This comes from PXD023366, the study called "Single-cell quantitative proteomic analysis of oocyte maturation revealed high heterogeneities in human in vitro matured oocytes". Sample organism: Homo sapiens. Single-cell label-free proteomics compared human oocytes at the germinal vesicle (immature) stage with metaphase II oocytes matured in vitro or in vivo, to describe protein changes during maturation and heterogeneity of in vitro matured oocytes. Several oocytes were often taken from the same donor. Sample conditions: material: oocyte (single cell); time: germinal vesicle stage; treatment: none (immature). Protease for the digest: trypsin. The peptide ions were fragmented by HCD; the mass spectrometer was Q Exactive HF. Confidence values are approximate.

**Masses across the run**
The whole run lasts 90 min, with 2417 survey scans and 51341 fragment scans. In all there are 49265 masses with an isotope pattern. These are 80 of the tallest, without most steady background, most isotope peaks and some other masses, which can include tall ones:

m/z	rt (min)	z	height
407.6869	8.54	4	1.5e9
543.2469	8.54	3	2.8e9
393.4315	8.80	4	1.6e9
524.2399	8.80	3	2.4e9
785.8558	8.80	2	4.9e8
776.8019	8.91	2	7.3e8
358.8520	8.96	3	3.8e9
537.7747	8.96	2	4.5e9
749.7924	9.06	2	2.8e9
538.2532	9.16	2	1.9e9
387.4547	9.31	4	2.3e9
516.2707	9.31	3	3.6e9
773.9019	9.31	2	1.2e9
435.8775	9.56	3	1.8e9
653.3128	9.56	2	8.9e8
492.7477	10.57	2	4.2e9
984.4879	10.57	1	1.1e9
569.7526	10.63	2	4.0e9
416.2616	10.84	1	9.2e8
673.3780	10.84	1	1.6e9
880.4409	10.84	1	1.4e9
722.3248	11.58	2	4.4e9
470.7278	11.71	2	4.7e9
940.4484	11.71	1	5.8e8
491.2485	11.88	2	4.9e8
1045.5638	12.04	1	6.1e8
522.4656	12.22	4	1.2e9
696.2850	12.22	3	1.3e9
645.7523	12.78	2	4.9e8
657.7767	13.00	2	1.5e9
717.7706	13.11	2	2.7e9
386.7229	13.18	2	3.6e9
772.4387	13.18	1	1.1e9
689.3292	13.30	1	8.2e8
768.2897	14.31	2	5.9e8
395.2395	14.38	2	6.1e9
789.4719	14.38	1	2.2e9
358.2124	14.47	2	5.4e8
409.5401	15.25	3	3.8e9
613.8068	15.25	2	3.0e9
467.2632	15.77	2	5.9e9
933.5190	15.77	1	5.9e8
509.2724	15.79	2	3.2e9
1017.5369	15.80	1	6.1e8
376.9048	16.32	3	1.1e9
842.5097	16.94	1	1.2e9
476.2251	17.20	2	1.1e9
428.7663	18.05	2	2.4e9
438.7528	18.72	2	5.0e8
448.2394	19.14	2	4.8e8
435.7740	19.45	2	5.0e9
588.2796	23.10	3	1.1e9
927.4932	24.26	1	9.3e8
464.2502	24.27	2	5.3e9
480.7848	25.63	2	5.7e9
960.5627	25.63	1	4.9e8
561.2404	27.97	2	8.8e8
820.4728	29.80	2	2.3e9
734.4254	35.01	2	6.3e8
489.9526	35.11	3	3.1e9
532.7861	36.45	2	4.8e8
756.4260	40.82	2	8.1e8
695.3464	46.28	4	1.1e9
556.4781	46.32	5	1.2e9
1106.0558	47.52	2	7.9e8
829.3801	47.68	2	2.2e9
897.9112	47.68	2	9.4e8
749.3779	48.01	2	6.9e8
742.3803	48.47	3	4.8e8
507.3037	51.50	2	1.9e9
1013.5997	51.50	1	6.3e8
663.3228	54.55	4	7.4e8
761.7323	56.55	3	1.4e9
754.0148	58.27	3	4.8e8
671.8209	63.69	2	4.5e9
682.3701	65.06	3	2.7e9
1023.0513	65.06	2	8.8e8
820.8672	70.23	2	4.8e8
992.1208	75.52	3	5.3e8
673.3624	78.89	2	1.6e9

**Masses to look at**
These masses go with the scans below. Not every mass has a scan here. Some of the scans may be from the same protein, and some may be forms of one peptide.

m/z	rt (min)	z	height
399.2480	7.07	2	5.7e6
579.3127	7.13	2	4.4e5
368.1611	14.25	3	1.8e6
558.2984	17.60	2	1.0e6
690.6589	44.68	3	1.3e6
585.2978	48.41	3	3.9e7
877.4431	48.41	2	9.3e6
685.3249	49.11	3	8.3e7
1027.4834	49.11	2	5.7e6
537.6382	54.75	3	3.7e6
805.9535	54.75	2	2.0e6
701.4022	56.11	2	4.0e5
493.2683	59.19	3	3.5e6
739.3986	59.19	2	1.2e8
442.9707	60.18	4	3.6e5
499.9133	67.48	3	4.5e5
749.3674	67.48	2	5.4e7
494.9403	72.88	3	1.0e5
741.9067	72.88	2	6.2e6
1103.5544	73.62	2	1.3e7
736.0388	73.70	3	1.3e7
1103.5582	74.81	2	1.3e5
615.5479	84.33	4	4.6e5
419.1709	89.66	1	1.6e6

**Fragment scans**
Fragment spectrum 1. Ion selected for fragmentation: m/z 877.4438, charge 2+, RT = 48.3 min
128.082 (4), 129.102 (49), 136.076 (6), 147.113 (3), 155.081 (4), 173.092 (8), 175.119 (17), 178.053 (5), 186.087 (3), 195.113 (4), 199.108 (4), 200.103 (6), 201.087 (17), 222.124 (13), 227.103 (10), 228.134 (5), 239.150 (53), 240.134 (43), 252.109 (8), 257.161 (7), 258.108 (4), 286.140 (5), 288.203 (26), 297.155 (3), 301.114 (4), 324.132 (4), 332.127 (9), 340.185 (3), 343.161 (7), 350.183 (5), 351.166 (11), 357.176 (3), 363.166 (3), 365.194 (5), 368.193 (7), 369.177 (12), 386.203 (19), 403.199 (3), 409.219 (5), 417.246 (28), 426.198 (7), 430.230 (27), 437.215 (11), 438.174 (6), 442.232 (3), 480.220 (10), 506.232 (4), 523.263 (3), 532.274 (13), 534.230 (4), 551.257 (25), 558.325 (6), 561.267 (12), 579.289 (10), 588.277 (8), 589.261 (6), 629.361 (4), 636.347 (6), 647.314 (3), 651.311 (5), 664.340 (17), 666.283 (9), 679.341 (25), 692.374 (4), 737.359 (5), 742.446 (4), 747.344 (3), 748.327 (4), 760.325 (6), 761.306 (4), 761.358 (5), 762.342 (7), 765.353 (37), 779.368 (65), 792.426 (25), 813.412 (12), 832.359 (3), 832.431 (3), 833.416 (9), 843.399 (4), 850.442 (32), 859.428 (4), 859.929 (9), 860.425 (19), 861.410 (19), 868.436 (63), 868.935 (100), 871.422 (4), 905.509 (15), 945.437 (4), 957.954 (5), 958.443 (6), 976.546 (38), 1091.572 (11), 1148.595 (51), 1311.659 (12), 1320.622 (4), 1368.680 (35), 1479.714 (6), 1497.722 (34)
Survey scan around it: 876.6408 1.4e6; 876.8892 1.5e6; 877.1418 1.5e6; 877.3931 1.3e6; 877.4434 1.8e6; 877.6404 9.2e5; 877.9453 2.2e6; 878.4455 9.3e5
Call: QKEGYGDALLFDELR
Certainty: 99%
Peak labels: precursor-NH3^2+ (868.935); precursor-H2O^2+ (868.436); b2-H2O (239.150); y10 (1148.595); b2-NH3 (240.134); y8 (976.546); y12 (1368.680); y13 (1497.722); y3 (417.246); y2 (288.203); y5 (679.341); y6 (792.426); b3 (386.203); y1 (175.119); y7 (905.509); y4 (532.274); b3-NH3 (369.177); y11 (1311.659); y14^2+ (813.412); y9 (1091.572); b5-H2O (588.277); b4-NH3 (426.198); b2 (257.161); b3-H2O (368.193); b7-H2O (760.325); b5-NH3 (589.261); y13-H2O (1479.714); imm. Y (136.076); b9-NH3 (945.437); b7-NH3 (761.306); b12-NH3 (1320.622); internal GDAL (357.176)
Probably co-isolated: AEMMEDGQVQEIDNPELGDAEEDSELAKPGEK, charge 4, m/z 876.64; its peaks: y1 (147.113); b2 (201.087); b3 (332.127); y4 (430.230); y5 (558.325); y6 (629.361); y7 (742.446)

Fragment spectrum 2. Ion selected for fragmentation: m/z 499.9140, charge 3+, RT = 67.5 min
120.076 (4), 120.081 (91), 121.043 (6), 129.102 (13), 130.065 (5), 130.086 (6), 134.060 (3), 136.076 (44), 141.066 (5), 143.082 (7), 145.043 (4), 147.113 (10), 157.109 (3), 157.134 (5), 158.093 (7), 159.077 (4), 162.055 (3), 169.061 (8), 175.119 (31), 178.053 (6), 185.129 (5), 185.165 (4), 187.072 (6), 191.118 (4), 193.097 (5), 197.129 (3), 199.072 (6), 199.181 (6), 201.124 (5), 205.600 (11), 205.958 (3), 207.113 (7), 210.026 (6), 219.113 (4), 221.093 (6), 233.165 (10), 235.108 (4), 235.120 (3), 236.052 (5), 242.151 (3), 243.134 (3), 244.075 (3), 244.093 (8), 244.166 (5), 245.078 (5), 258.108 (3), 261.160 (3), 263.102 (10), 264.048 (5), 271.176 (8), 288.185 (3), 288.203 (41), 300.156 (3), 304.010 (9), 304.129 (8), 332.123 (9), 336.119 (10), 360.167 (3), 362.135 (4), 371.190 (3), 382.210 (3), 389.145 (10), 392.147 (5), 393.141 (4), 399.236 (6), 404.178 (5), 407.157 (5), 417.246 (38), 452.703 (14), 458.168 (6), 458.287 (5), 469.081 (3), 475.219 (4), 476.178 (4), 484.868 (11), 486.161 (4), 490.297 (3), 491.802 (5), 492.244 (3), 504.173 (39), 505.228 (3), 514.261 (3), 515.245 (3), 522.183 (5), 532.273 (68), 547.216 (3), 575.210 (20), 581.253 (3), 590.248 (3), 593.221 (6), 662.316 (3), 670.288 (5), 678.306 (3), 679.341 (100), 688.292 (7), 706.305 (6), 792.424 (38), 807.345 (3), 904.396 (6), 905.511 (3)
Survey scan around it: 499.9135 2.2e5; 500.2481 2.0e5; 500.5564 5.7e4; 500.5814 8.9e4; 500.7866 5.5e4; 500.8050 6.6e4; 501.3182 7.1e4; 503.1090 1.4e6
Relative to scan 1, the neutral mass is about 256.15 Da lighter. Recurring here: scan 1's y1, y2, y3, y4, y5, y6 and y7.
Call: EGYGDALLFDELR
Certainty: 99%
Peak labels: y5 (679.341); imm. F (120.081); y4 (532.273); imm. Y (136.076); y2 (288.203); b5-H2O (504.173); y3 (417.246); y6 (792.424); y1 (175.119); b6-H2O (575.210); internal LF-CO (233.165); internal FD (263.102); b4-H2O (389.145); internal YGD (336.119); b3-H2O (332.123); internal GDA (244.093); b2-H2O (169.061); y2-NH3 (271.176); b7-H2O (688.292); y1-NH3 (158.093); b7 (706.305); b2 (187.072); b6 (593.221); internal GY (221.093); y3-H2O (399.236); b4 (407.157); internal AL-CO (157.134); internal AL (185.129); internal FDE (392.147); internal GY-CO (193.097); internal DE (245.078); b5 (522.183); internal FD-CO (235.108); internal GYGD (393.141); a2 (159.077); y4-NH3 (515.245); y7 (905.511); y1-H2O (157.109); internal LFDE (505.228); internal DAL (300.156); a7 (678.306); y5-NH3 (662.316); y4-H2O (514.261); internal EL (243.134); internal LF (261.160)

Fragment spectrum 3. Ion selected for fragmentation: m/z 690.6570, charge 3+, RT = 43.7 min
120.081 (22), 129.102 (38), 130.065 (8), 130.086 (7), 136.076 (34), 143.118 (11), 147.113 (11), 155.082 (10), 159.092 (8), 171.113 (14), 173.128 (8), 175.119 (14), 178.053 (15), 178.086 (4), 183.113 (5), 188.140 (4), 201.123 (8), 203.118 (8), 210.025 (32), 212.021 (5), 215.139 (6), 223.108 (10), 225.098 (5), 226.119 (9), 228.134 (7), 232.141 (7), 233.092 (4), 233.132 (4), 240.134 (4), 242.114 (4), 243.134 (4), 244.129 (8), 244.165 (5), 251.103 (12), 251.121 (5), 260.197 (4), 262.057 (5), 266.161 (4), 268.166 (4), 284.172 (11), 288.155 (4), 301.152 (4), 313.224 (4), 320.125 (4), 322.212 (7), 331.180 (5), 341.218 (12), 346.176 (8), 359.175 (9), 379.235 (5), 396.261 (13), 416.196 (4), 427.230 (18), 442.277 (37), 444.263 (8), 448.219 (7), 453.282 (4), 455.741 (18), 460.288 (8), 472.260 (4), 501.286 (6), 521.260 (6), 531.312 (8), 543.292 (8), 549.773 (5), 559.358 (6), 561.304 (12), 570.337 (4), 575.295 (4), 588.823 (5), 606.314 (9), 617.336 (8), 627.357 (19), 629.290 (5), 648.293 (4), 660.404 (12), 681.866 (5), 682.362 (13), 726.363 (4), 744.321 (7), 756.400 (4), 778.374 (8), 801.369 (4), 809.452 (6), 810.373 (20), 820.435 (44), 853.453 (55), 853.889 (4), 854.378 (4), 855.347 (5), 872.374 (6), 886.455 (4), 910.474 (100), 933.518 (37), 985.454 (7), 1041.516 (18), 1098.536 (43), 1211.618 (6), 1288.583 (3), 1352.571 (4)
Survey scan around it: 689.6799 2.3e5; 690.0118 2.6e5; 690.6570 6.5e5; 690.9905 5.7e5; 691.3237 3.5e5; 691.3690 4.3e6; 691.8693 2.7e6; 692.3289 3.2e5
Call: YSLSPGIGYM(ox)IQDTEDHK
Certainty: 99%
Peak labels: y1-H2O (129.102); imm. Y (136.076); y14^2+ (810.373); b2 (251.103); y2 (284.172); y1 (147.113); a2 (223.108); b3-H2O (346.176); y14-CH4SO^2+ (778.374); y8 (985.454); y6 (744.321); y1-NH3 (130.086); y7 (872.374); y5 (629.290); y7-NH3 (855.347); y14-H2O^2+ (801.369); b2-H2O (233.092); y11 (1352.571); y15^2+ (853.889); y2-H2O (266.161); y11-CH4SO (1288.583)

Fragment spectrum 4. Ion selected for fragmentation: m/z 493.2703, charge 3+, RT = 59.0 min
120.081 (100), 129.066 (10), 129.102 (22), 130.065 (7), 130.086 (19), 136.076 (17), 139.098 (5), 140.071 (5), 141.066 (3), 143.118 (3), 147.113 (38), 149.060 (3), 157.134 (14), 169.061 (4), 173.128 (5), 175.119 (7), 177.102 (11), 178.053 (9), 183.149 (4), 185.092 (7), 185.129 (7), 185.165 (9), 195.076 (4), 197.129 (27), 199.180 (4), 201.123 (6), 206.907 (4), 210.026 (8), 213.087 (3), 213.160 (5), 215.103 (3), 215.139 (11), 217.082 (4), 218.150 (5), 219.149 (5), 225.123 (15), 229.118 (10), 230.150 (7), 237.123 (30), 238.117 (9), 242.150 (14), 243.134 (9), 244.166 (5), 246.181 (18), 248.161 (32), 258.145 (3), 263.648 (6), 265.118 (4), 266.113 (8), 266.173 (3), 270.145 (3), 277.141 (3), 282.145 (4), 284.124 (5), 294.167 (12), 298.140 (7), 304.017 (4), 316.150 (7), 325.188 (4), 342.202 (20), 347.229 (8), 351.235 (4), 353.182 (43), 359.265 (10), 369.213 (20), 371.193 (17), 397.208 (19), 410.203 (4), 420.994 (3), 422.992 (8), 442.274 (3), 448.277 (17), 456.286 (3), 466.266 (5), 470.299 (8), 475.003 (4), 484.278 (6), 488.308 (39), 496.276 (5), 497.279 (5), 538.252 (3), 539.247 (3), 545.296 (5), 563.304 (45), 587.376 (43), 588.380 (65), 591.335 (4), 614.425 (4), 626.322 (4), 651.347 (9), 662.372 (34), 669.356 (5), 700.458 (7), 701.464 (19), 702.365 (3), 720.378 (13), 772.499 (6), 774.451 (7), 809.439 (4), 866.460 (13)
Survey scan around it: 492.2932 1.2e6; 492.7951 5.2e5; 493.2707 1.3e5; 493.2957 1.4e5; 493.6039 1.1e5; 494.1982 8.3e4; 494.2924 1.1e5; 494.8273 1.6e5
Call: ELQLQGFVDTVTK
Certainty: 99%
Peak labels: imm. F (120.081); y5 (563.304); b3-H2O (353.182); y1 (147.113); y6 (662.372); y2 (248.161); y1-H2O (129.102); y1-NH3 (130.086); y4 (448.277); b3 (371.193); b2-H2O (225.123); y8 (866.460); a2 (215.139); b6-H2O (651.347); b2 (243.134); y3 (347.229); internal VDT (316.150); y2-H2O (230.150); internal VDT-H2O (298.140); b4 (484.278); b4-H2O (466.266); y5-H2O (545.296); b6 (669.356); y7 (809.439)

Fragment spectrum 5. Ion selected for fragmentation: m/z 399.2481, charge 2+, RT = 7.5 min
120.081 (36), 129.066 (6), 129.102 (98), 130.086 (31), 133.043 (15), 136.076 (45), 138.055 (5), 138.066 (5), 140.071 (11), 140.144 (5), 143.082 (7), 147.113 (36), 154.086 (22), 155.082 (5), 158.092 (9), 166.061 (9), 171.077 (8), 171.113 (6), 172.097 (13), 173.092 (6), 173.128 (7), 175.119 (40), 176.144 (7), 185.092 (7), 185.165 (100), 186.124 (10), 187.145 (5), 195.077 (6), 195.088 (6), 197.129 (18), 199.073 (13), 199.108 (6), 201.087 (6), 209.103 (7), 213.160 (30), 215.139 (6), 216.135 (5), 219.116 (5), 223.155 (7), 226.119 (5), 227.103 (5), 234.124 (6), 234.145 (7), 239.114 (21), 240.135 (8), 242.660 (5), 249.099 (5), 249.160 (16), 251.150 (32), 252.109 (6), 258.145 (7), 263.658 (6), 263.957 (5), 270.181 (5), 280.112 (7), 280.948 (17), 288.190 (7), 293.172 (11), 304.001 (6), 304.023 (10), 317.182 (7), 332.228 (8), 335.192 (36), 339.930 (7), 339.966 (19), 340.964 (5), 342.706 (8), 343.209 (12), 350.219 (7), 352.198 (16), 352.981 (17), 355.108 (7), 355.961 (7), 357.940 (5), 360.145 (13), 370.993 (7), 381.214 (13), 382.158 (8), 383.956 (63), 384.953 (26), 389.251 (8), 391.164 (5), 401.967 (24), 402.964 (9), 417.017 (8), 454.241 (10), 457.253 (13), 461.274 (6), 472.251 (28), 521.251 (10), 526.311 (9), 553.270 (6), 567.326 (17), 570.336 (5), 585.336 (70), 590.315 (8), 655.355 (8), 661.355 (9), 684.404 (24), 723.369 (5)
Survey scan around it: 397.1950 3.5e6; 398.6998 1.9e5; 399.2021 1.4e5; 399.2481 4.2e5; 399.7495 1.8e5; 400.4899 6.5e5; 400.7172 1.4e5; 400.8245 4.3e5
Call: LVLHTSK
Certainty: 99%
Peak labels: a2 (185.165); y1-H2O (129.102); y5 (585.336); y1 (147.113); y3 (335.192); y1-NH3 (130.086); b2 (213.160); y4 (472.251); y6 (684.404); y5-H2O (567.326); internal LHT (352.198); y5^2+ (293.172); y4-H2O (454.241); y6^2+ (342.706); y2 (234.145); y3-H2O (317.182); internal VLH (350.219); y2-H2O (216.135)

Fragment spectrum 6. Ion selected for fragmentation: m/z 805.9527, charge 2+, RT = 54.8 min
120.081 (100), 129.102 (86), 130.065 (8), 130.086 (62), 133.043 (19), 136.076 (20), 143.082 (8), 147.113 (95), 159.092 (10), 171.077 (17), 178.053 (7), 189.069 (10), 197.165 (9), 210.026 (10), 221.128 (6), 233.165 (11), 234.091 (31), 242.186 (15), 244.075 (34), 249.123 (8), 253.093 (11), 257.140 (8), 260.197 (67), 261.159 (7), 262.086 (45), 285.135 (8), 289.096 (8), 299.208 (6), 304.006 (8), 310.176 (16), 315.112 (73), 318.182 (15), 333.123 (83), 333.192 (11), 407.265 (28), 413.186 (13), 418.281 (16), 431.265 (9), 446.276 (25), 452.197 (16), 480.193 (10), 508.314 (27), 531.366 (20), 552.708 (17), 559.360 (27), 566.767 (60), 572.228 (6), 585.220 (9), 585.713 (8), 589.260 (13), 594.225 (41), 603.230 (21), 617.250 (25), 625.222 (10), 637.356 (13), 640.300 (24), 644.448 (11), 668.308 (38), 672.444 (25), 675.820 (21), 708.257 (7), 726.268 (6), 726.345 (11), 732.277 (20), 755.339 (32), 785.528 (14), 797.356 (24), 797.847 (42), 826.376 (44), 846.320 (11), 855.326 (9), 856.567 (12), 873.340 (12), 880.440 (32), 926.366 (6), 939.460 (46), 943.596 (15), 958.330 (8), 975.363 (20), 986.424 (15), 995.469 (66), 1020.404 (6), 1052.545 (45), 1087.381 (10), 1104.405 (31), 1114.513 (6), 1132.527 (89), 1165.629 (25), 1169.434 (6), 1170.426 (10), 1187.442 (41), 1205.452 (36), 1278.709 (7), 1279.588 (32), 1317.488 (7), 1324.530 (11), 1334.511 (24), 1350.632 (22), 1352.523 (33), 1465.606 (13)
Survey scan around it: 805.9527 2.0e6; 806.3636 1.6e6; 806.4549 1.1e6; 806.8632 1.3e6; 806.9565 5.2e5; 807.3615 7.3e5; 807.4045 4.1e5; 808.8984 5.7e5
Call: KGFLLLLASPSACYK
Certainty: 99%
Peak labels: imm. F (120.081); y1 (147.113); y1-H2O (129.102); y1-NH3 (130.086); y9 (939.460); internal SAC (262.086); y10 (1052.545); y8 (826.376); y6 (668.308); internal SAC-H2O (244.075); y7 (755.339); b5 (559.360); b6 (672.444); y11 (1165.629); b4 (446.276); a5 (531.366); imm. Y (136.076); a4 (418.281); y2 (310.176); b9 (943.596); internal GFL (318.182); b7 (785.528); y3 (413.186); b8 (856.567); a6 (644.448); b3 (333.192); internal GFLL (431.265); y12 (1278.709)

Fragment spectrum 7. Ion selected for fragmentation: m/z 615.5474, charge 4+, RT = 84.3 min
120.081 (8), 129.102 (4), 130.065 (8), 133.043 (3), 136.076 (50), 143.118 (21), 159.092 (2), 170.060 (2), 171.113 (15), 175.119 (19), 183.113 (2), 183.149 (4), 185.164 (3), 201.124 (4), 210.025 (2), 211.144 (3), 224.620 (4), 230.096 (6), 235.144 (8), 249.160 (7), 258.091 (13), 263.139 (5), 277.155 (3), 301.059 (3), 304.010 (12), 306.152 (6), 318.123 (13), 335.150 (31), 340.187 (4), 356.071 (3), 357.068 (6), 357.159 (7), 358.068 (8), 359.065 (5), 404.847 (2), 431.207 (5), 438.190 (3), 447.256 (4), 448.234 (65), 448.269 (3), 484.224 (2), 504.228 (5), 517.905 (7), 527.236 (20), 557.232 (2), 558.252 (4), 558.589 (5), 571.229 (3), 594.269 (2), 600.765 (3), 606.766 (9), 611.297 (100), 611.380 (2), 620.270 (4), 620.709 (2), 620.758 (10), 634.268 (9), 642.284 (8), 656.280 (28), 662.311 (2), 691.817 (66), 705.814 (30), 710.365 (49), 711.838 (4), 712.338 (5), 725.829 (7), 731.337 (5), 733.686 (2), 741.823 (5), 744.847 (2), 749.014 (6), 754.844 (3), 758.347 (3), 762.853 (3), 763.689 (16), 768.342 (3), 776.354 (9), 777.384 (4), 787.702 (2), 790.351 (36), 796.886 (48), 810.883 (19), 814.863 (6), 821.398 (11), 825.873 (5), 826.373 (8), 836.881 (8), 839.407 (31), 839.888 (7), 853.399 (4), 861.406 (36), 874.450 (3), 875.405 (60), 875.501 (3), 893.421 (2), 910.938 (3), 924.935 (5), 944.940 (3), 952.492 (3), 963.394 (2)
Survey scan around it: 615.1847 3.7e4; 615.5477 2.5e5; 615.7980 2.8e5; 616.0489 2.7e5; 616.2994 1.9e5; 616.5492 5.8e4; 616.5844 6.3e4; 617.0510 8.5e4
Call: unassigned

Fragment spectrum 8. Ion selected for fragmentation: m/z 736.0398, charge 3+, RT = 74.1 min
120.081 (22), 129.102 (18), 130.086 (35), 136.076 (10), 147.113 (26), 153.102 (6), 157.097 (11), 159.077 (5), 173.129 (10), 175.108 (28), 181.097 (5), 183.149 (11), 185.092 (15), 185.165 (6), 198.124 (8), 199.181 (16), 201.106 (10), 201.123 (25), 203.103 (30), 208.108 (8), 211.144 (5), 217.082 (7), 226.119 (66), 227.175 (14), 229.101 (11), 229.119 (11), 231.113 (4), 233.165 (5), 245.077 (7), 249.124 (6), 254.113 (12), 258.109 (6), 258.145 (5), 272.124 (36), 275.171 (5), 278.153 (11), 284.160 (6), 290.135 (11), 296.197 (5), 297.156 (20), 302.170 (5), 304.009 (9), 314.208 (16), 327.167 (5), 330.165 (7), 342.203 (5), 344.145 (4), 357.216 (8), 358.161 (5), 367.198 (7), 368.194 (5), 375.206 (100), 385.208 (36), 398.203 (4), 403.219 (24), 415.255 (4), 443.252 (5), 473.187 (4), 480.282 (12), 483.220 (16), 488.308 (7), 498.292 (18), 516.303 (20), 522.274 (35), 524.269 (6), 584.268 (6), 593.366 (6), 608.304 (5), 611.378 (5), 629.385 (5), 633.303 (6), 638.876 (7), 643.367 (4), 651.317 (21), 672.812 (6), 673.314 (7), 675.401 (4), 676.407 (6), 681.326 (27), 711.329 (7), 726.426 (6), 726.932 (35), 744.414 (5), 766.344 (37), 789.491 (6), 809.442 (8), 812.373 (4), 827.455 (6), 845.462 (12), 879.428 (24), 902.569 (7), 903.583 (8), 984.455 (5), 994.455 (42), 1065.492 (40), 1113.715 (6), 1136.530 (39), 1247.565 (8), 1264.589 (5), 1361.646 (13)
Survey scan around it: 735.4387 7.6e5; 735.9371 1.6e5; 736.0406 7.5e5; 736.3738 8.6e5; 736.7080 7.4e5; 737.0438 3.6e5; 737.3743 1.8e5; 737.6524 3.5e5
Call: TTSLILDTPQAADLDEFPMK
Certainty: 99%
Peak labels: y3 (375.206); internal PQ (226.119); y8 (994.455); y9 (1065.492); y10 (1136.530); y6 (766.344); b4-H2O (385.208); b3-H2O (272.124); y1-NH3 (130.086); y4 (522.274); b2 (203.103); a2 (175.108); y12^2+ (681.326); y1 (147.113); internal SL (201.123); b4 (403.219); y7 (879.428); imm. F (120.081); y5 (651.317); b5 (516.303); internal PQA (297.156); y1-H2O (129.102); b5-H2O (498.292); internal SLI (314.208); internal LI-CO (199.181); internal PQAAD (483.220); b2-H2O (185.092); internal LI (227.175); y12 (1361.646); b8 (845.462); internal PM (229.101); y2 (278.153); b3 (290.135); internal LD (229.119); internal SL-CO (173.129); internal PM-CO (201.106); internal PQ-CO (198.124); y11-NH3 (1247.565); internal DT (217.082); internal DE (245.077); a5 (488.308); internal LDT (330.165); y12-NH3^2+ M+1 (673.314); y12-NH3^2+ (672.812); internal TSL-H2O (284.160); b8-H2O (827.455); y5-H2O (633.303); internal AAD (258.109); internal TPQ (327.167); internal PQAA (368.194); y11 (1264.589); internal ILD (342.203); b6-H2O (611.378); internal SLI-H2O (296.197); internal LDE (358.161); b6 (629.385); b7 (744.414); internal TSL (302.170); internal ILDT (443.252); internal DLD (344.145); internal DLDE (473.187); internal TSLI (415.255); internal TPQA (398.203)

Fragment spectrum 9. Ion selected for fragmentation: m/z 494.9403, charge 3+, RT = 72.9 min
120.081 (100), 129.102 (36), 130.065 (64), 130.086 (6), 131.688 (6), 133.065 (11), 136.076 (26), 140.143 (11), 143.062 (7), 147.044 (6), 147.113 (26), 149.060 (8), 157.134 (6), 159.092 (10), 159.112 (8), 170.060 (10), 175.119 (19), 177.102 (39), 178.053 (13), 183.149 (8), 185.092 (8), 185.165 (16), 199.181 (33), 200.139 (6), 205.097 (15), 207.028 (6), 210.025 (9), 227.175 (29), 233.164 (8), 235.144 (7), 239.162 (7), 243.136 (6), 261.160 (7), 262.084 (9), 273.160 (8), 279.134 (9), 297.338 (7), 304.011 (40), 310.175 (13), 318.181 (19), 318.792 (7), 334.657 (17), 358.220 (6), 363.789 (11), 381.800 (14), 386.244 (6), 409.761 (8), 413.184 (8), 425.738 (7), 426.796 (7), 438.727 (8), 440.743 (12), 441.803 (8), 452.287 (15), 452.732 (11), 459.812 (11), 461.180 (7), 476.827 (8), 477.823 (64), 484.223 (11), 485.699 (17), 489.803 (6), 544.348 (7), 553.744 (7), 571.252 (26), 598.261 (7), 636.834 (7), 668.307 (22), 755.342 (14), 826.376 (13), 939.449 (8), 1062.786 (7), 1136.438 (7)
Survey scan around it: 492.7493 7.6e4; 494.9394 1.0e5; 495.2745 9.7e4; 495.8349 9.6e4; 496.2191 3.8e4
Relative to scan 6, this peptide measures about 128.09 Da lighter. Shared peaks include that scan's y1, y2, y3, y6, y7 and y8. Shifted by that mass: scan 6's b3 to 205.097 (b2 here), b4 to 318.181 (b3 here), b6 to 544.348 (b5 here).
Call: GFLLLLASPSACYK
Certainty: 99%
Peak labels: imm. F (120.081); a2 (177.102); y1-H2O (129.102); imm. Y (136.076); y5 (571.252); y1 (147.113); y6 (668.307); b3 (318.181); y6^2+ (334.657); b2 (205.097); y7 (755.342); y2 (310.175); y8 (826.376); y4 (484.223); internal SAC (262.084); y3 (413.184); b5 (544.348); y1-NH3 (130.086)

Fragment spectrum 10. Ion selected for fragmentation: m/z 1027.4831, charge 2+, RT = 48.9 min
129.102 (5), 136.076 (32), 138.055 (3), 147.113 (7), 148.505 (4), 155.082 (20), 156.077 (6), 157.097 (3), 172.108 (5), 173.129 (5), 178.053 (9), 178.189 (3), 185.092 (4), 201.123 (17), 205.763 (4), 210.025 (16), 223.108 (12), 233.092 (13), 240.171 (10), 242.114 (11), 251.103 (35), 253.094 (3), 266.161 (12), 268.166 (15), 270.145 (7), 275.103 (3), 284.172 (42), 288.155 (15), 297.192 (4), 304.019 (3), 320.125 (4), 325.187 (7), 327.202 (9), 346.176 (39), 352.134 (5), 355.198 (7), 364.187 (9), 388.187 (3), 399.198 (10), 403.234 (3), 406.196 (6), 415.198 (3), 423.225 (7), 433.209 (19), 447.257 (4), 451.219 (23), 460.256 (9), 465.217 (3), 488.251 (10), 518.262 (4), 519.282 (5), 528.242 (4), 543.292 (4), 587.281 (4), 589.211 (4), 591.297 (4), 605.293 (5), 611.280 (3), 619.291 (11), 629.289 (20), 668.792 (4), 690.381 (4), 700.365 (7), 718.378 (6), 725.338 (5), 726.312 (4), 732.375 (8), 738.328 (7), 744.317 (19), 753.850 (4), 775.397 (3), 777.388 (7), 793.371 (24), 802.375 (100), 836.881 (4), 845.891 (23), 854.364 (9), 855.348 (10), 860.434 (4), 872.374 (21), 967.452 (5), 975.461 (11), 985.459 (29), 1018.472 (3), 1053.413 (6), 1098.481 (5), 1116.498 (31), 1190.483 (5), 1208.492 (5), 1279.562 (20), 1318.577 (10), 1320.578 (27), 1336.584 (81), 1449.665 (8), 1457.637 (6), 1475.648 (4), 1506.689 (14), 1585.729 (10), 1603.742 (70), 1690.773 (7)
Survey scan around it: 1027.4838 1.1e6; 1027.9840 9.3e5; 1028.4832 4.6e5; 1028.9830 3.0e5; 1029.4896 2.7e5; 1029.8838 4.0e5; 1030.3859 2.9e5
Compared with scan 3, the neutral mass is about 16.00 Da lighter. Shared peaks include scan 3's b2, y1, y2, y5, y6, y7 and y8. Shifted by that mass, divided by the ion's charge: scan 3's y11 to 1336.584, y14^2+ to 802.375, y15^2+ to 845.891.
Call: YSLSPGIGYMIQDTEDHK
Certainty: 99%
Peak labels: y14^2+ (802.375); y11 (1336.584); y14 (1603.742); y2 (284.172); b3-H2O (346.176); b2 (251.103); imm. Y (136.076); y9 (1116.498); y8 (985.459); y14-H2O^2+ (793.371); b4 (451.219); y15^2+ (845.891); y7 (872.374); y5 (629.289); internal PG (155.082); y10 (1279.562); b4-H2O (433.209); y6 (744.317); internal SL (201.123); internal SLS (288.155); internal PGI (268.166); y13 (1506.689); b2-H2O (233.092); a2 (223.108); y2-H2O (266.161); internal SPG (242.114); internal PGIGYM (619.291); y11-H2O (1318.577); y14-H2O (1585.729); y7-NH3 (855.348); internal PGIGY (488.251); y3 (399.198); y7-H2O (854.364); b3 (364.187); y12 (1449.665); internal PGIG (325.187); b7-H2O (700.365); internal LSPG (355.198); internal SLS-H2O (270.145); a4 (423.225); y15 (1690.773); y1 (147.113); b7 (718.378); y12^2+ (725.338); y1-H2O (129.102); internal SL-CO (173.129); b6 (605.293); internal GYM (352.134); y8-H2O (967.452); y9-H2O (1098.481); y6-H2O (726.312); y4 (528.242); y15-H2O^2+ (836.881); b6-H2O (587.281); y11^2+ (668.792); y13^2+ (753.850); internal SP (185.092); a7 (690.381); b8 (775.397); internal DH (253.094); internal IGYM (465.217); y5-H2O (611.280); internal SP-CO (157.097); precursor-H2O^2+ (1018.472)

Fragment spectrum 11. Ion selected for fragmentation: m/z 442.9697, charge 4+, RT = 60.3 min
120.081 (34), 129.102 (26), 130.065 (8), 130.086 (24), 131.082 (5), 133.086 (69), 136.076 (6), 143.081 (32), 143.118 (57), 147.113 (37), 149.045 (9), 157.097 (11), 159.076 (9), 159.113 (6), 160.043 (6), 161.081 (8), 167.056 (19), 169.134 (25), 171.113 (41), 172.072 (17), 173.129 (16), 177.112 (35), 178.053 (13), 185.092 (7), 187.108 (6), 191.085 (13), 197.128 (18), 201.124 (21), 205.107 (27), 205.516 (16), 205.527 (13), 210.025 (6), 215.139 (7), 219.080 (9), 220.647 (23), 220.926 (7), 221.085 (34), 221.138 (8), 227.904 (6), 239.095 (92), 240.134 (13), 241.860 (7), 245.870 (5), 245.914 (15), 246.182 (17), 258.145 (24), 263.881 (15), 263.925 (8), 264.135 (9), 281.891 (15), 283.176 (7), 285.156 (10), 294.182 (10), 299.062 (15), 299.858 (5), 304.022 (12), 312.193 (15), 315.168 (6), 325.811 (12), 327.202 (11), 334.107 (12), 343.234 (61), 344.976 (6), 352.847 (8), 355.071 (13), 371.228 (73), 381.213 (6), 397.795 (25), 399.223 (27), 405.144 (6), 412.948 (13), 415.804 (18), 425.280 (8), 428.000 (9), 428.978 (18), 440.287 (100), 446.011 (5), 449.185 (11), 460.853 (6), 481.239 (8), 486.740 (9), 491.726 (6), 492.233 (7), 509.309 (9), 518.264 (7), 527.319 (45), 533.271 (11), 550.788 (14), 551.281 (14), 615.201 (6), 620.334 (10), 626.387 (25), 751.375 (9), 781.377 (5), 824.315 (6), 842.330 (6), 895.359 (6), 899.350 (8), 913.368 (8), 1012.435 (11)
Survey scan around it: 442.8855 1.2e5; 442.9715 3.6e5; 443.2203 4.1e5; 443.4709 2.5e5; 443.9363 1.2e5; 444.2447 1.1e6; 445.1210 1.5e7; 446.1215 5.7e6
Call: VASMDSIGNLMVSPPVK + an aluminium ion in place of three protons (+23.958 Da) (site open)
Certainty: 90%
Peak labels: y4 (440.287); y3 (343.234); a2 (143.118); y5 (527.319); b2 (171.113); y1 (147.113); y1-H2O (129.102); y6 (626.387); b3 (258.145); y1-NH3 (130.086); y4^2+ (220.647); y2 (246.182); b3-H2O (240.134); b10 (1012.435); internal PPV (294.182); internal IGN (285.156); y5-H2O (509.309); b9 (899.350); b6 (615.201); internal VSPP (381.213)

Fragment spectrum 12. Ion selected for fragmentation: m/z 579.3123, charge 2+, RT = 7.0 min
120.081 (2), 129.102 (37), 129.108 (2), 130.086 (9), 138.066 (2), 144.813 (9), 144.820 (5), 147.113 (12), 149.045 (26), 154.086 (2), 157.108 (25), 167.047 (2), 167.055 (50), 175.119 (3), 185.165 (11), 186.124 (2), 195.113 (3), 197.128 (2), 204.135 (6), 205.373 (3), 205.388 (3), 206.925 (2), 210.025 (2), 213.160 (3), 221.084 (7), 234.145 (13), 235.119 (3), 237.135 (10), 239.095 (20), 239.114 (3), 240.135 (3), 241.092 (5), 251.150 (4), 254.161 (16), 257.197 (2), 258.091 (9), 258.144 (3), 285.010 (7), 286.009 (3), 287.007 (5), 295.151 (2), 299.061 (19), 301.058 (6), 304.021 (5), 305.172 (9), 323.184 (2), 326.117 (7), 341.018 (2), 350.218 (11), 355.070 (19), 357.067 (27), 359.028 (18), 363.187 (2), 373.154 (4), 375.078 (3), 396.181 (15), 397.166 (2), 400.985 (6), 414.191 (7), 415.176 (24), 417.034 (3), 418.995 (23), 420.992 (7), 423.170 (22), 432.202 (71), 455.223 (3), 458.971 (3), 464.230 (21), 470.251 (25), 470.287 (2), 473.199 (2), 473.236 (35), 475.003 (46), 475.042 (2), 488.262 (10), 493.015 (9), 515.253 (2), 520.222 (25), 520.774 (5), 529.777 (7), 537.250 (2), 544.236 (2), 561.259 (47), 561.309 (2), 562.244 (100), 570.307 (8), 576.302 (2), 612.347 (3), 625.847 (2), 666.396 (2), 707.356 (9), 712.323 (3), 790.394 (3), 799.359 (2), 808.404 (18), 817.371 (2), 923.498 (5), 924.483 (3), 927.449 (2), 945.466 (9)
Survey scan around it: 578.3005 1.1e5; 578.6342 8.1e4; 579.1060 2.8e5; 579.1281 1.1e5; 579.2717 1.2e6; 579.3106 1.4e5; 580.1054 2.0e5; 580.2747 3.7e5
Call: VLHTSKEESK
Certainty: 99%
Peak labels: y1-H2O (129.102); y8^2+ (473.236); y8-H2O^2+ (464.230); y7 (808.404); y2 (234.145); y1 (147.113); b3 (350.218); a2 (185.165); y1-NH3 (130.086); y6 (707.356); y8 (945.466); precursor-H2O^2+ (570.307); y9^2+ (529.777); y9-H2O^2+ (520.774); b8 (924.483); b2 (213.160); y7-H2O (790.394); y8-H2O (927.449); y3 (363.187); b6 (666.396)

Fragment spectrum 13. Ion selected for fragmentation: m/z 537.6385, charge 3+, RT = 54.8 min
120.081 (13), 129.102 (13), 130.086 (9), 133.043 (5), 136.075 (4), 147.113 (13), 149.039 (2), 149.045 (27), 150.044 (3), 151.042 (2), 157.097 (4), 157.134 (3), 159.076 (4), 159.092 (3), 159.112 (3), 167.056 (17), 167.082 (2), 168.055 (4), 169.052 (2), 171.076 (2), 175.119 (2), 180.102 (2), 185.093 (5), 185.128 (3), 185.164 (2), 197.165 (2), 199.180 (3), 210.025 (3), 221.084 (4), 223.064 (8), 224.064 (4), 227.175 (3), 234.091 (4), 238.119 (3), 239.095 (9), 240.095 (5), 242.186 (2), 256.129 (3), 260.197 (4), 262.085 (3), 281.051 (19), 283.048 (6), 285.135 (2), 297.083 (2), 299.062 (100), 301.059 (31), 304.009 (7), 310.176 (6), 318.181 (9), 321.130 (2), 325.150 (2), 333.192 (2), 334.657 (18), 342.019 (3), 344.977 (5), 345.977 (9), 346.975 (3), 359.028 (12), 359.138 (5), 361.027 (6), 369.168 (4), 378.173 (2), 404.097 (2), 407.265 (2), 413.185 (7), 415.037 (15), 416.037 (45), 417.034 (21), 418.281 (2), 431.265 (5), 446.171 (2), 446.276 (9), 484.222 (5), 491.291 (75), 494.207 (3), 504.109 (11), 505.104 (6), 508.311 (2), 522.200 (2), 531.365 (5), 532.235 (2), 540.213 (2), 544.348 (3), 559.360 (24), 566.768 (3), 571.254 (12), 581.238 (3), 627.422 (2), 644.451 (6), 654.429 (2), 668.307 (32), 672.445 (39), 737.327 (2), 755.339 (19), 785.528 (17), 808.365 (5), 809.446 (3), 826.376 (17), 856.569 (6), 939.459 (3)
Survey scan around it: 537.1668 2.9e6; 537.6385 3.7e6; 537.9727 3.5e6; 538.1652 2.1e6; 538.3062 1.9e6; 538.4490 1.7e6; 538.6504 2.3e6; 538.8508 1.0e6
Same neutral mass as scan 6, at another charge and at about the same time. The peaks in common include scan 6's b8, y1, y2, y3, y6, y7, y8 and y9.
Call: KGFLLLLASPSACYK
Certainty: 99%
Peak labels: b6 (672.445); y6 (668.307); b5 (559.360); y7 (755.339); y6^2+ (334.657); y8 (826.376); b7 (785.528); y1-H2O (129.102); imm. F (120.081); y1 (147.113); y5 (571.254); b4 (446.276); internal GFL (318.181); y1-NH3 (130.086); y3 (413.185); b8 (856.569); a6 (644.451); y2 (310.176); internal PSAC (359.138); y4 (484.222); y8-H2O (808.365); a5 (531.365); internal GFLL (431.265); imm. Y (136.075); y7-H2O^2+ (369.168); internal SAC (262.085); y9 (939.459); internal ASP (256.129); internal ASP-H2O (238.119); internal PSACY (522.200); b3 (333.192); y7^2+ (378.173); b6-H2O (654.429); a4 (418.281); y7-H2O (737.327)

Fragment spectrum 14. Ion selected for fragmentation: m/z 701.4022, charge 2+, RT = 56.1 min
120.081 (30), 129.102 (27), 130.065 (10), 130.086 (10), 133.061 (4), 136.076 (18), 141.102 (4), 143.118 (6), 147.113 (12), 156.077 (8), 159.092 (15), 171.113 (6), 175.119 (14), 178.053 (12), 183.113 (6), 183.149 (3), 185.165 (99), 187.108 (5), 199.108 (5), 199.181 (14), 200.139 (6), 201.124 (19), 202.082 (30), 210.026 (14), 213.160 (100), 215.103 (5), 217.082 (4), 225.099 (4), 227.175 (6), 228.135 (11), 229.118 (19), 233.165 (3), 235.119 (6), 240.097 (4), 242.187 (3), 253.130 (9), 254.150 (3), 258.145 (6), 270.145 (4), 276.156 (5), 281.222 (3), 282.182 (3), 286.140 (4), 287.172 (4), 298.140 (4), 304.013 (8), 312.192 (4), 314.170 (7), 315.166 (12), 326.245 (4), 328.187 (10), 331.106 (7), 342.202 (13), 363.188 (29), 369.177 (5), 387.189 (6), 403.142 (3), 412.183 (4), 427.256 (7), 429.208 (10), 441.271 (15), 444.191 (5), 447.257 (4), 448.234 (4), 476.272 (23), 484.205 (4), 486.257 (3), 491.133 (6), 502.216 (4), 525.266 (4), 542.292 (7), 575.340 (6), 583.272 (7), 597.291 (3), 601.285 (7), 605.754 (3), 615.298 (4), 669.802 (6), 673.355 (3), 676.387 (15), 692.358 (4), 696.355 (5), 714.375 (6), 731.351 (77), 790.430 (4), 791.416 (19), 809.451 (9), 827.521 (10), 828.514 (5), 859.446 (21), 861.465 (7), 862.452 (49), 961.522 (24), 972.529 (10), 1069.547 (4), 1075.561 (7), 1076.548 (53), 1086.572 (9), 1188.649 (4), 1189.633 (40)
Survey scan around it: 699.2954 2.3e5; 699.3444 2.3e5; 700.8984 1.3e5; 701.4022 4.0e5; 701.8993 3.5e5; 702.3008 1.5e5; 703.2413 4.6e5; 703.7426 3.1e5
Call: VLIDVAN(deam)TVISEK
Certainty: 90%
Peak labels: b2 (213.160); a2 (185.165); y10 (1076.548); y8 (862.452); y11 (1189.633); y3 (363.188); y1-H2O (129.102); y9 (961.522); y4 (476.272); internal ID (229.118); y7 (791.416); internal TV (201.124); y6 (676.387); b4 (441.271); internal LI-CO (199.181); internal LID (342.202); y1 (147.113); y1-NH3 (130.086); internal IDV (328.187); internal LI (227.175); internal VA (171.113); internal VA-CO (143.118); internal TV-H2O (183.113); internal VAN(deam)T (387.189); y5 (575.340); y2-H2O (258.145); internal DV-CO (187.108); internal DV (215.103); y2 (276.156); b3 (326.245); internal N(deam)T (217.082); internal DVA (286.140)

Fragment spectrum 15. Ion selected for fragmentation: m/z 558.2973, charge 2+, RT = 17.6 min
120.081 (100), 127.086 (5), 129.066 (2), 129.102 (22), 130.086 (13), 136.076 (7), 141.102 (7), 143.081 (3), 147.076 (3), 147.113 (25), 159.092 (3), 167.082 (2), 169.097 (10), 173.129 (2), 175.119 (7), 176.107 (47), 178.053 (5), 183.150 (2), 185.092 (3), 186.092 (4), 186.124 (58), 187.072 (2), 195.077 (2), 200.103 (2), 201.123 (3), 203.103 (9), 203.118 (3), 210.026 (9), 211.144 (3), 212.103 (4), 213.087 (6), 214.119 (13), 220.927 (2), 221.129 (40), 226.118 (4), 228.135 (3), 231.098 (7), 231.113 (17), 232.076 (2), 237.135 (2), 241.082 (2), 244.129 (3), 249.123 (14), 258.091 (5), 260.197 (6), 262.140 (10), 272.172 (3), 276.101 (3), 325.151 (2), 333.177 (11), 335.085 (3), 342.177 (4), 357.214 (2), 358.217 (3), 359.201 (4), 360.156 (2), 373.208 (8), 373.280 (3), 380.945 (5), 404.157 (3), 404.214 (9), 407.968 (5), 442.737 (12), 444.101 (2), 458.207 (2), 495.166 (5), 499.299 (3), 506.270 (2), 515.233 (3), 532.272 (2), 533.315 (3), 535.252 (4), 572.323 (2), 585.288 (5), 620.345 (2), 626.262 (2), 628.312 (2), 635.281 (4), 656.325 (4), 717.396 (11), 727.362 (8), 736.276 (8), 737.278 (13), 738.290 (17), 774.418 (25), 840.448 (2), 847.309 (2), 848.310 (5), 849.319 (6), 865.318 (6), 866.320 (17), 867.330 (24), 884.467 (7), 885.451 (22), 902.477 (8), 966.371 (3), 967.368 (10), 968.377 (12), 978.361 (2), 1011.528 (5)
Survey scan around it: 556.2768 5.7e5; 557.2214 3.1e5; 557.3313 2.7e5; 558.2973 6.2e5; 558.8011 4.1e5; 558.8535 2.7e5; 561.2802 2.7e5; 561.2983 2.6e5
Call: NVQGPSC(cam)ILK
Certainty: 99%
Peak labels: a2 (186.124); y1 (147.113); y7 (774.418); y8-NH3 (885.451); y1-H2O (129.102); b2 (214.119); y1-NH3 (130.086); y8-H2O^2+ (442.737); y6 (717.396); y8 (902.477); y8-H2O (884.467); y2 (260.197); y6^2+ (359.201); b3 (342.177); y4 (533.315); y3 (373.280); b3-NH3 (325.151); internal PSC(cam)I (458.207); y5 (620.345)

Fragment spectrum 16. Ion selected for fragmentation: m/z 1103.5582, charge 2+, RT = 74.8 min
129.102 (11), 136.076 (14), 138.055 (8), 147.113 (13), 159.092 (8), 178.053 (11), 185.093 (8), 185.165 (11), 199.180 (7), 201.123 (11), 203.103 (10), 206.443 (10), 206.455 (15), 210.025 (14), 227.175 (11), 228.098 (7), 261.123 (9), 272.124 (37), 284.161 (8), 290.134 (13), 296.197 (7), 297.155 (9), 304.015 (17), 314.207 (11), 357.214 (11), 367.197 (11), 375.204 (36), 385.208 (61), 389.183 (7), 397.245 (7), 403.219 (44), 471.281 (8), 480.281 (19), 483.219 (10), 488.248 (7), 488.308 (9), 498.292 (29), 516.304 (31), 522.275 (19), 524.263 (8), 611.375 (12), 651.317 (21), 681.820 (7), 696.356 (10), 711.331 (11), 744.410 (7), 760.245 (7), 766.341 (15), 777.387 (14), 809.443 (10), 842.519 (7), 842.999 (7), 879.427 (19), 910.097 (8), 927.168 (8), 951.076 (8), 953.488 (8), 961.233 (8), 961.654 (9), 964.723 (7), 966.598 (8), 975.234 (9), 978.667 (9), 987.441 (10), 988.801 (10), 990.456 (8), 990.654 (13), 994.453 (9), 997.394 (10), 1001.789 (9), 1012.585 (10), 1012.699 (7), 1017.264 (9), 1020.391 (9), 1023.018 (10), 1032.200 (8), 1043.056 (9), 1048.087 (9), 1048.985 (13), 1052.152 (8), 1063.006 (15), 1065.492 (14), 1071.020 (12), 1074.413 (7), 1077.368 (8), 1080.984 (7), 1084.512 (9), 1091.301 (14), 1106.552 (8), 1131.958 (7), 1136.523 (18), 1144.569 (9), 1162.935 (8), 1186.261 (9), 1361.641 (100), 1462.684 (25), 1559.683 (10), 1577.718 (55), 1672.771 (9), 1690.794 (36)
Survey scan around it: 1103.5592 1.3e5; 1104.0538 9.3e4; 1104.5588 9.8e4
Same neutral mass as scan 8, at another charge. The peaks in common include that scan's y4, y5, y6, y7, y8, y9, y10 and y12.
Call: TTSLILDTPQAADLDEFPMK
Certainty: 99%
Peak labels: y12 (1361.641); b4-H2O (385.208); y14 (1577.718); b4 (403.219); b3-H2O (272.124); y3 (375.204); y15 (1690.794); b5 (516.304); b5-H2O (498.292); y13 (1462.684); y5 (651.317); y4 (522.275); y7 (879.427); y10 (1136.523); y6 (766.341); y9 (1065.492); b3 (290.134); y1 (147.113); b6-H2O (611.375); y1-H2O (129.102); internal LI (227.175); internal SL (201.123); internal SLI (314.207); internal PQAAD (483.219); b2 (203.103); internal PQA (297.155); y15-H2O (1672.771); y8 (994.453); y2-NH3 (261.123); a5 (488.308); b2-H2O (185.093); internal SLI-H2O (296.197); b7 (744.410); internal LI-CO (199.180)

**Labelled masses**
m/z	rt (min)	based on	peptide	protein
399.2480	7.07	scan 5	LVLHTSK	PADI6
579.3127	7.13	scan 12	VLHTSKEESK	PADI6
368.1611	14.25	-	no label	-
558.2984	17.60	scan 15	NVQGPSC(cam)ILK	PADI6
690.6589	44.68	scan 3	YSLSPGIGYM(ox)IQDTEDHK	PADI6
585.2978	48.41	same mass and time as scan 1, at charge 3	QKEGYGDALLFDELR	PADI6
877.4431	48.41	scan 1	QKEGYGDALLFDELR	PADI6
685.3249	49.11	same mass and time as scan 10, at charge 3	YSLSPGIGYMIQDTEDHK	PADI6
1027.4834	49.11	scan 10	YSLSPGIGYMIQDTEDHK	PADI6
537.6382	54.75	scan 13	KGFLLLLASPSACYK	PADI6
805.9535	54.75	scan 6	KGFLLLLASPSACYK	PADI6
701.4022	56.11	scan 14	VLIDVAN(deam)TVISEK	PADI6
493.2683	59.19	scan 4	ELQLQGFVDTVTK	PADI6
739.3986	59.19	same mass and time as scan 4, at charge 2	ELQLQGFVDTVTK	PADI6
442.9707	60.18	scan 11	VASMDSIGNLMVSPPVK + an aluminium ion in place of three protons (+23.958 Da) (site open)	PADI6
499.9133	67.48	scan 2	EGYGDALLFDELR	PADI6
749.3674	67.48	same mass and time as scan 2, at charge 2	EGYGDALLFDELR	PADI6
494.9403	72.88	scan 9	GFLLLLASPSACYK	PADI6
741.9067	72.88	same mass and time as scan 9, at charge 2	GFLLLLASPSACYK	PADI6
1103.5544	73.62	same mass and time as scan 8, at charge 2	TTSLILDTPQAADLDEFPMK	PADI6
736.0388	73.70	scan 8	TTSLILDTPQAADLDEFPMK	PADI6
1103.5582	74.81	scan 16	TTSLILDTPQAADLDEFPMK	PADI6
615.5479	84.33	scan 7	no label	-
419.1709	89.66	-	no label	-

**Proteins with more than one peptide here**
- Scans 1, 2, 3, 4, 5, 6, 8, 9, 10, 11, 12, 13, 14, 15 and 16: 12 peptides of Inactive protein-arginine deiminase type-6 (PADI6, Q6TGC4). These scans cover residues 56-68, 195-204, 208-218, 322-334, 372-426, 498-512 and 518-532 of its 694 residues.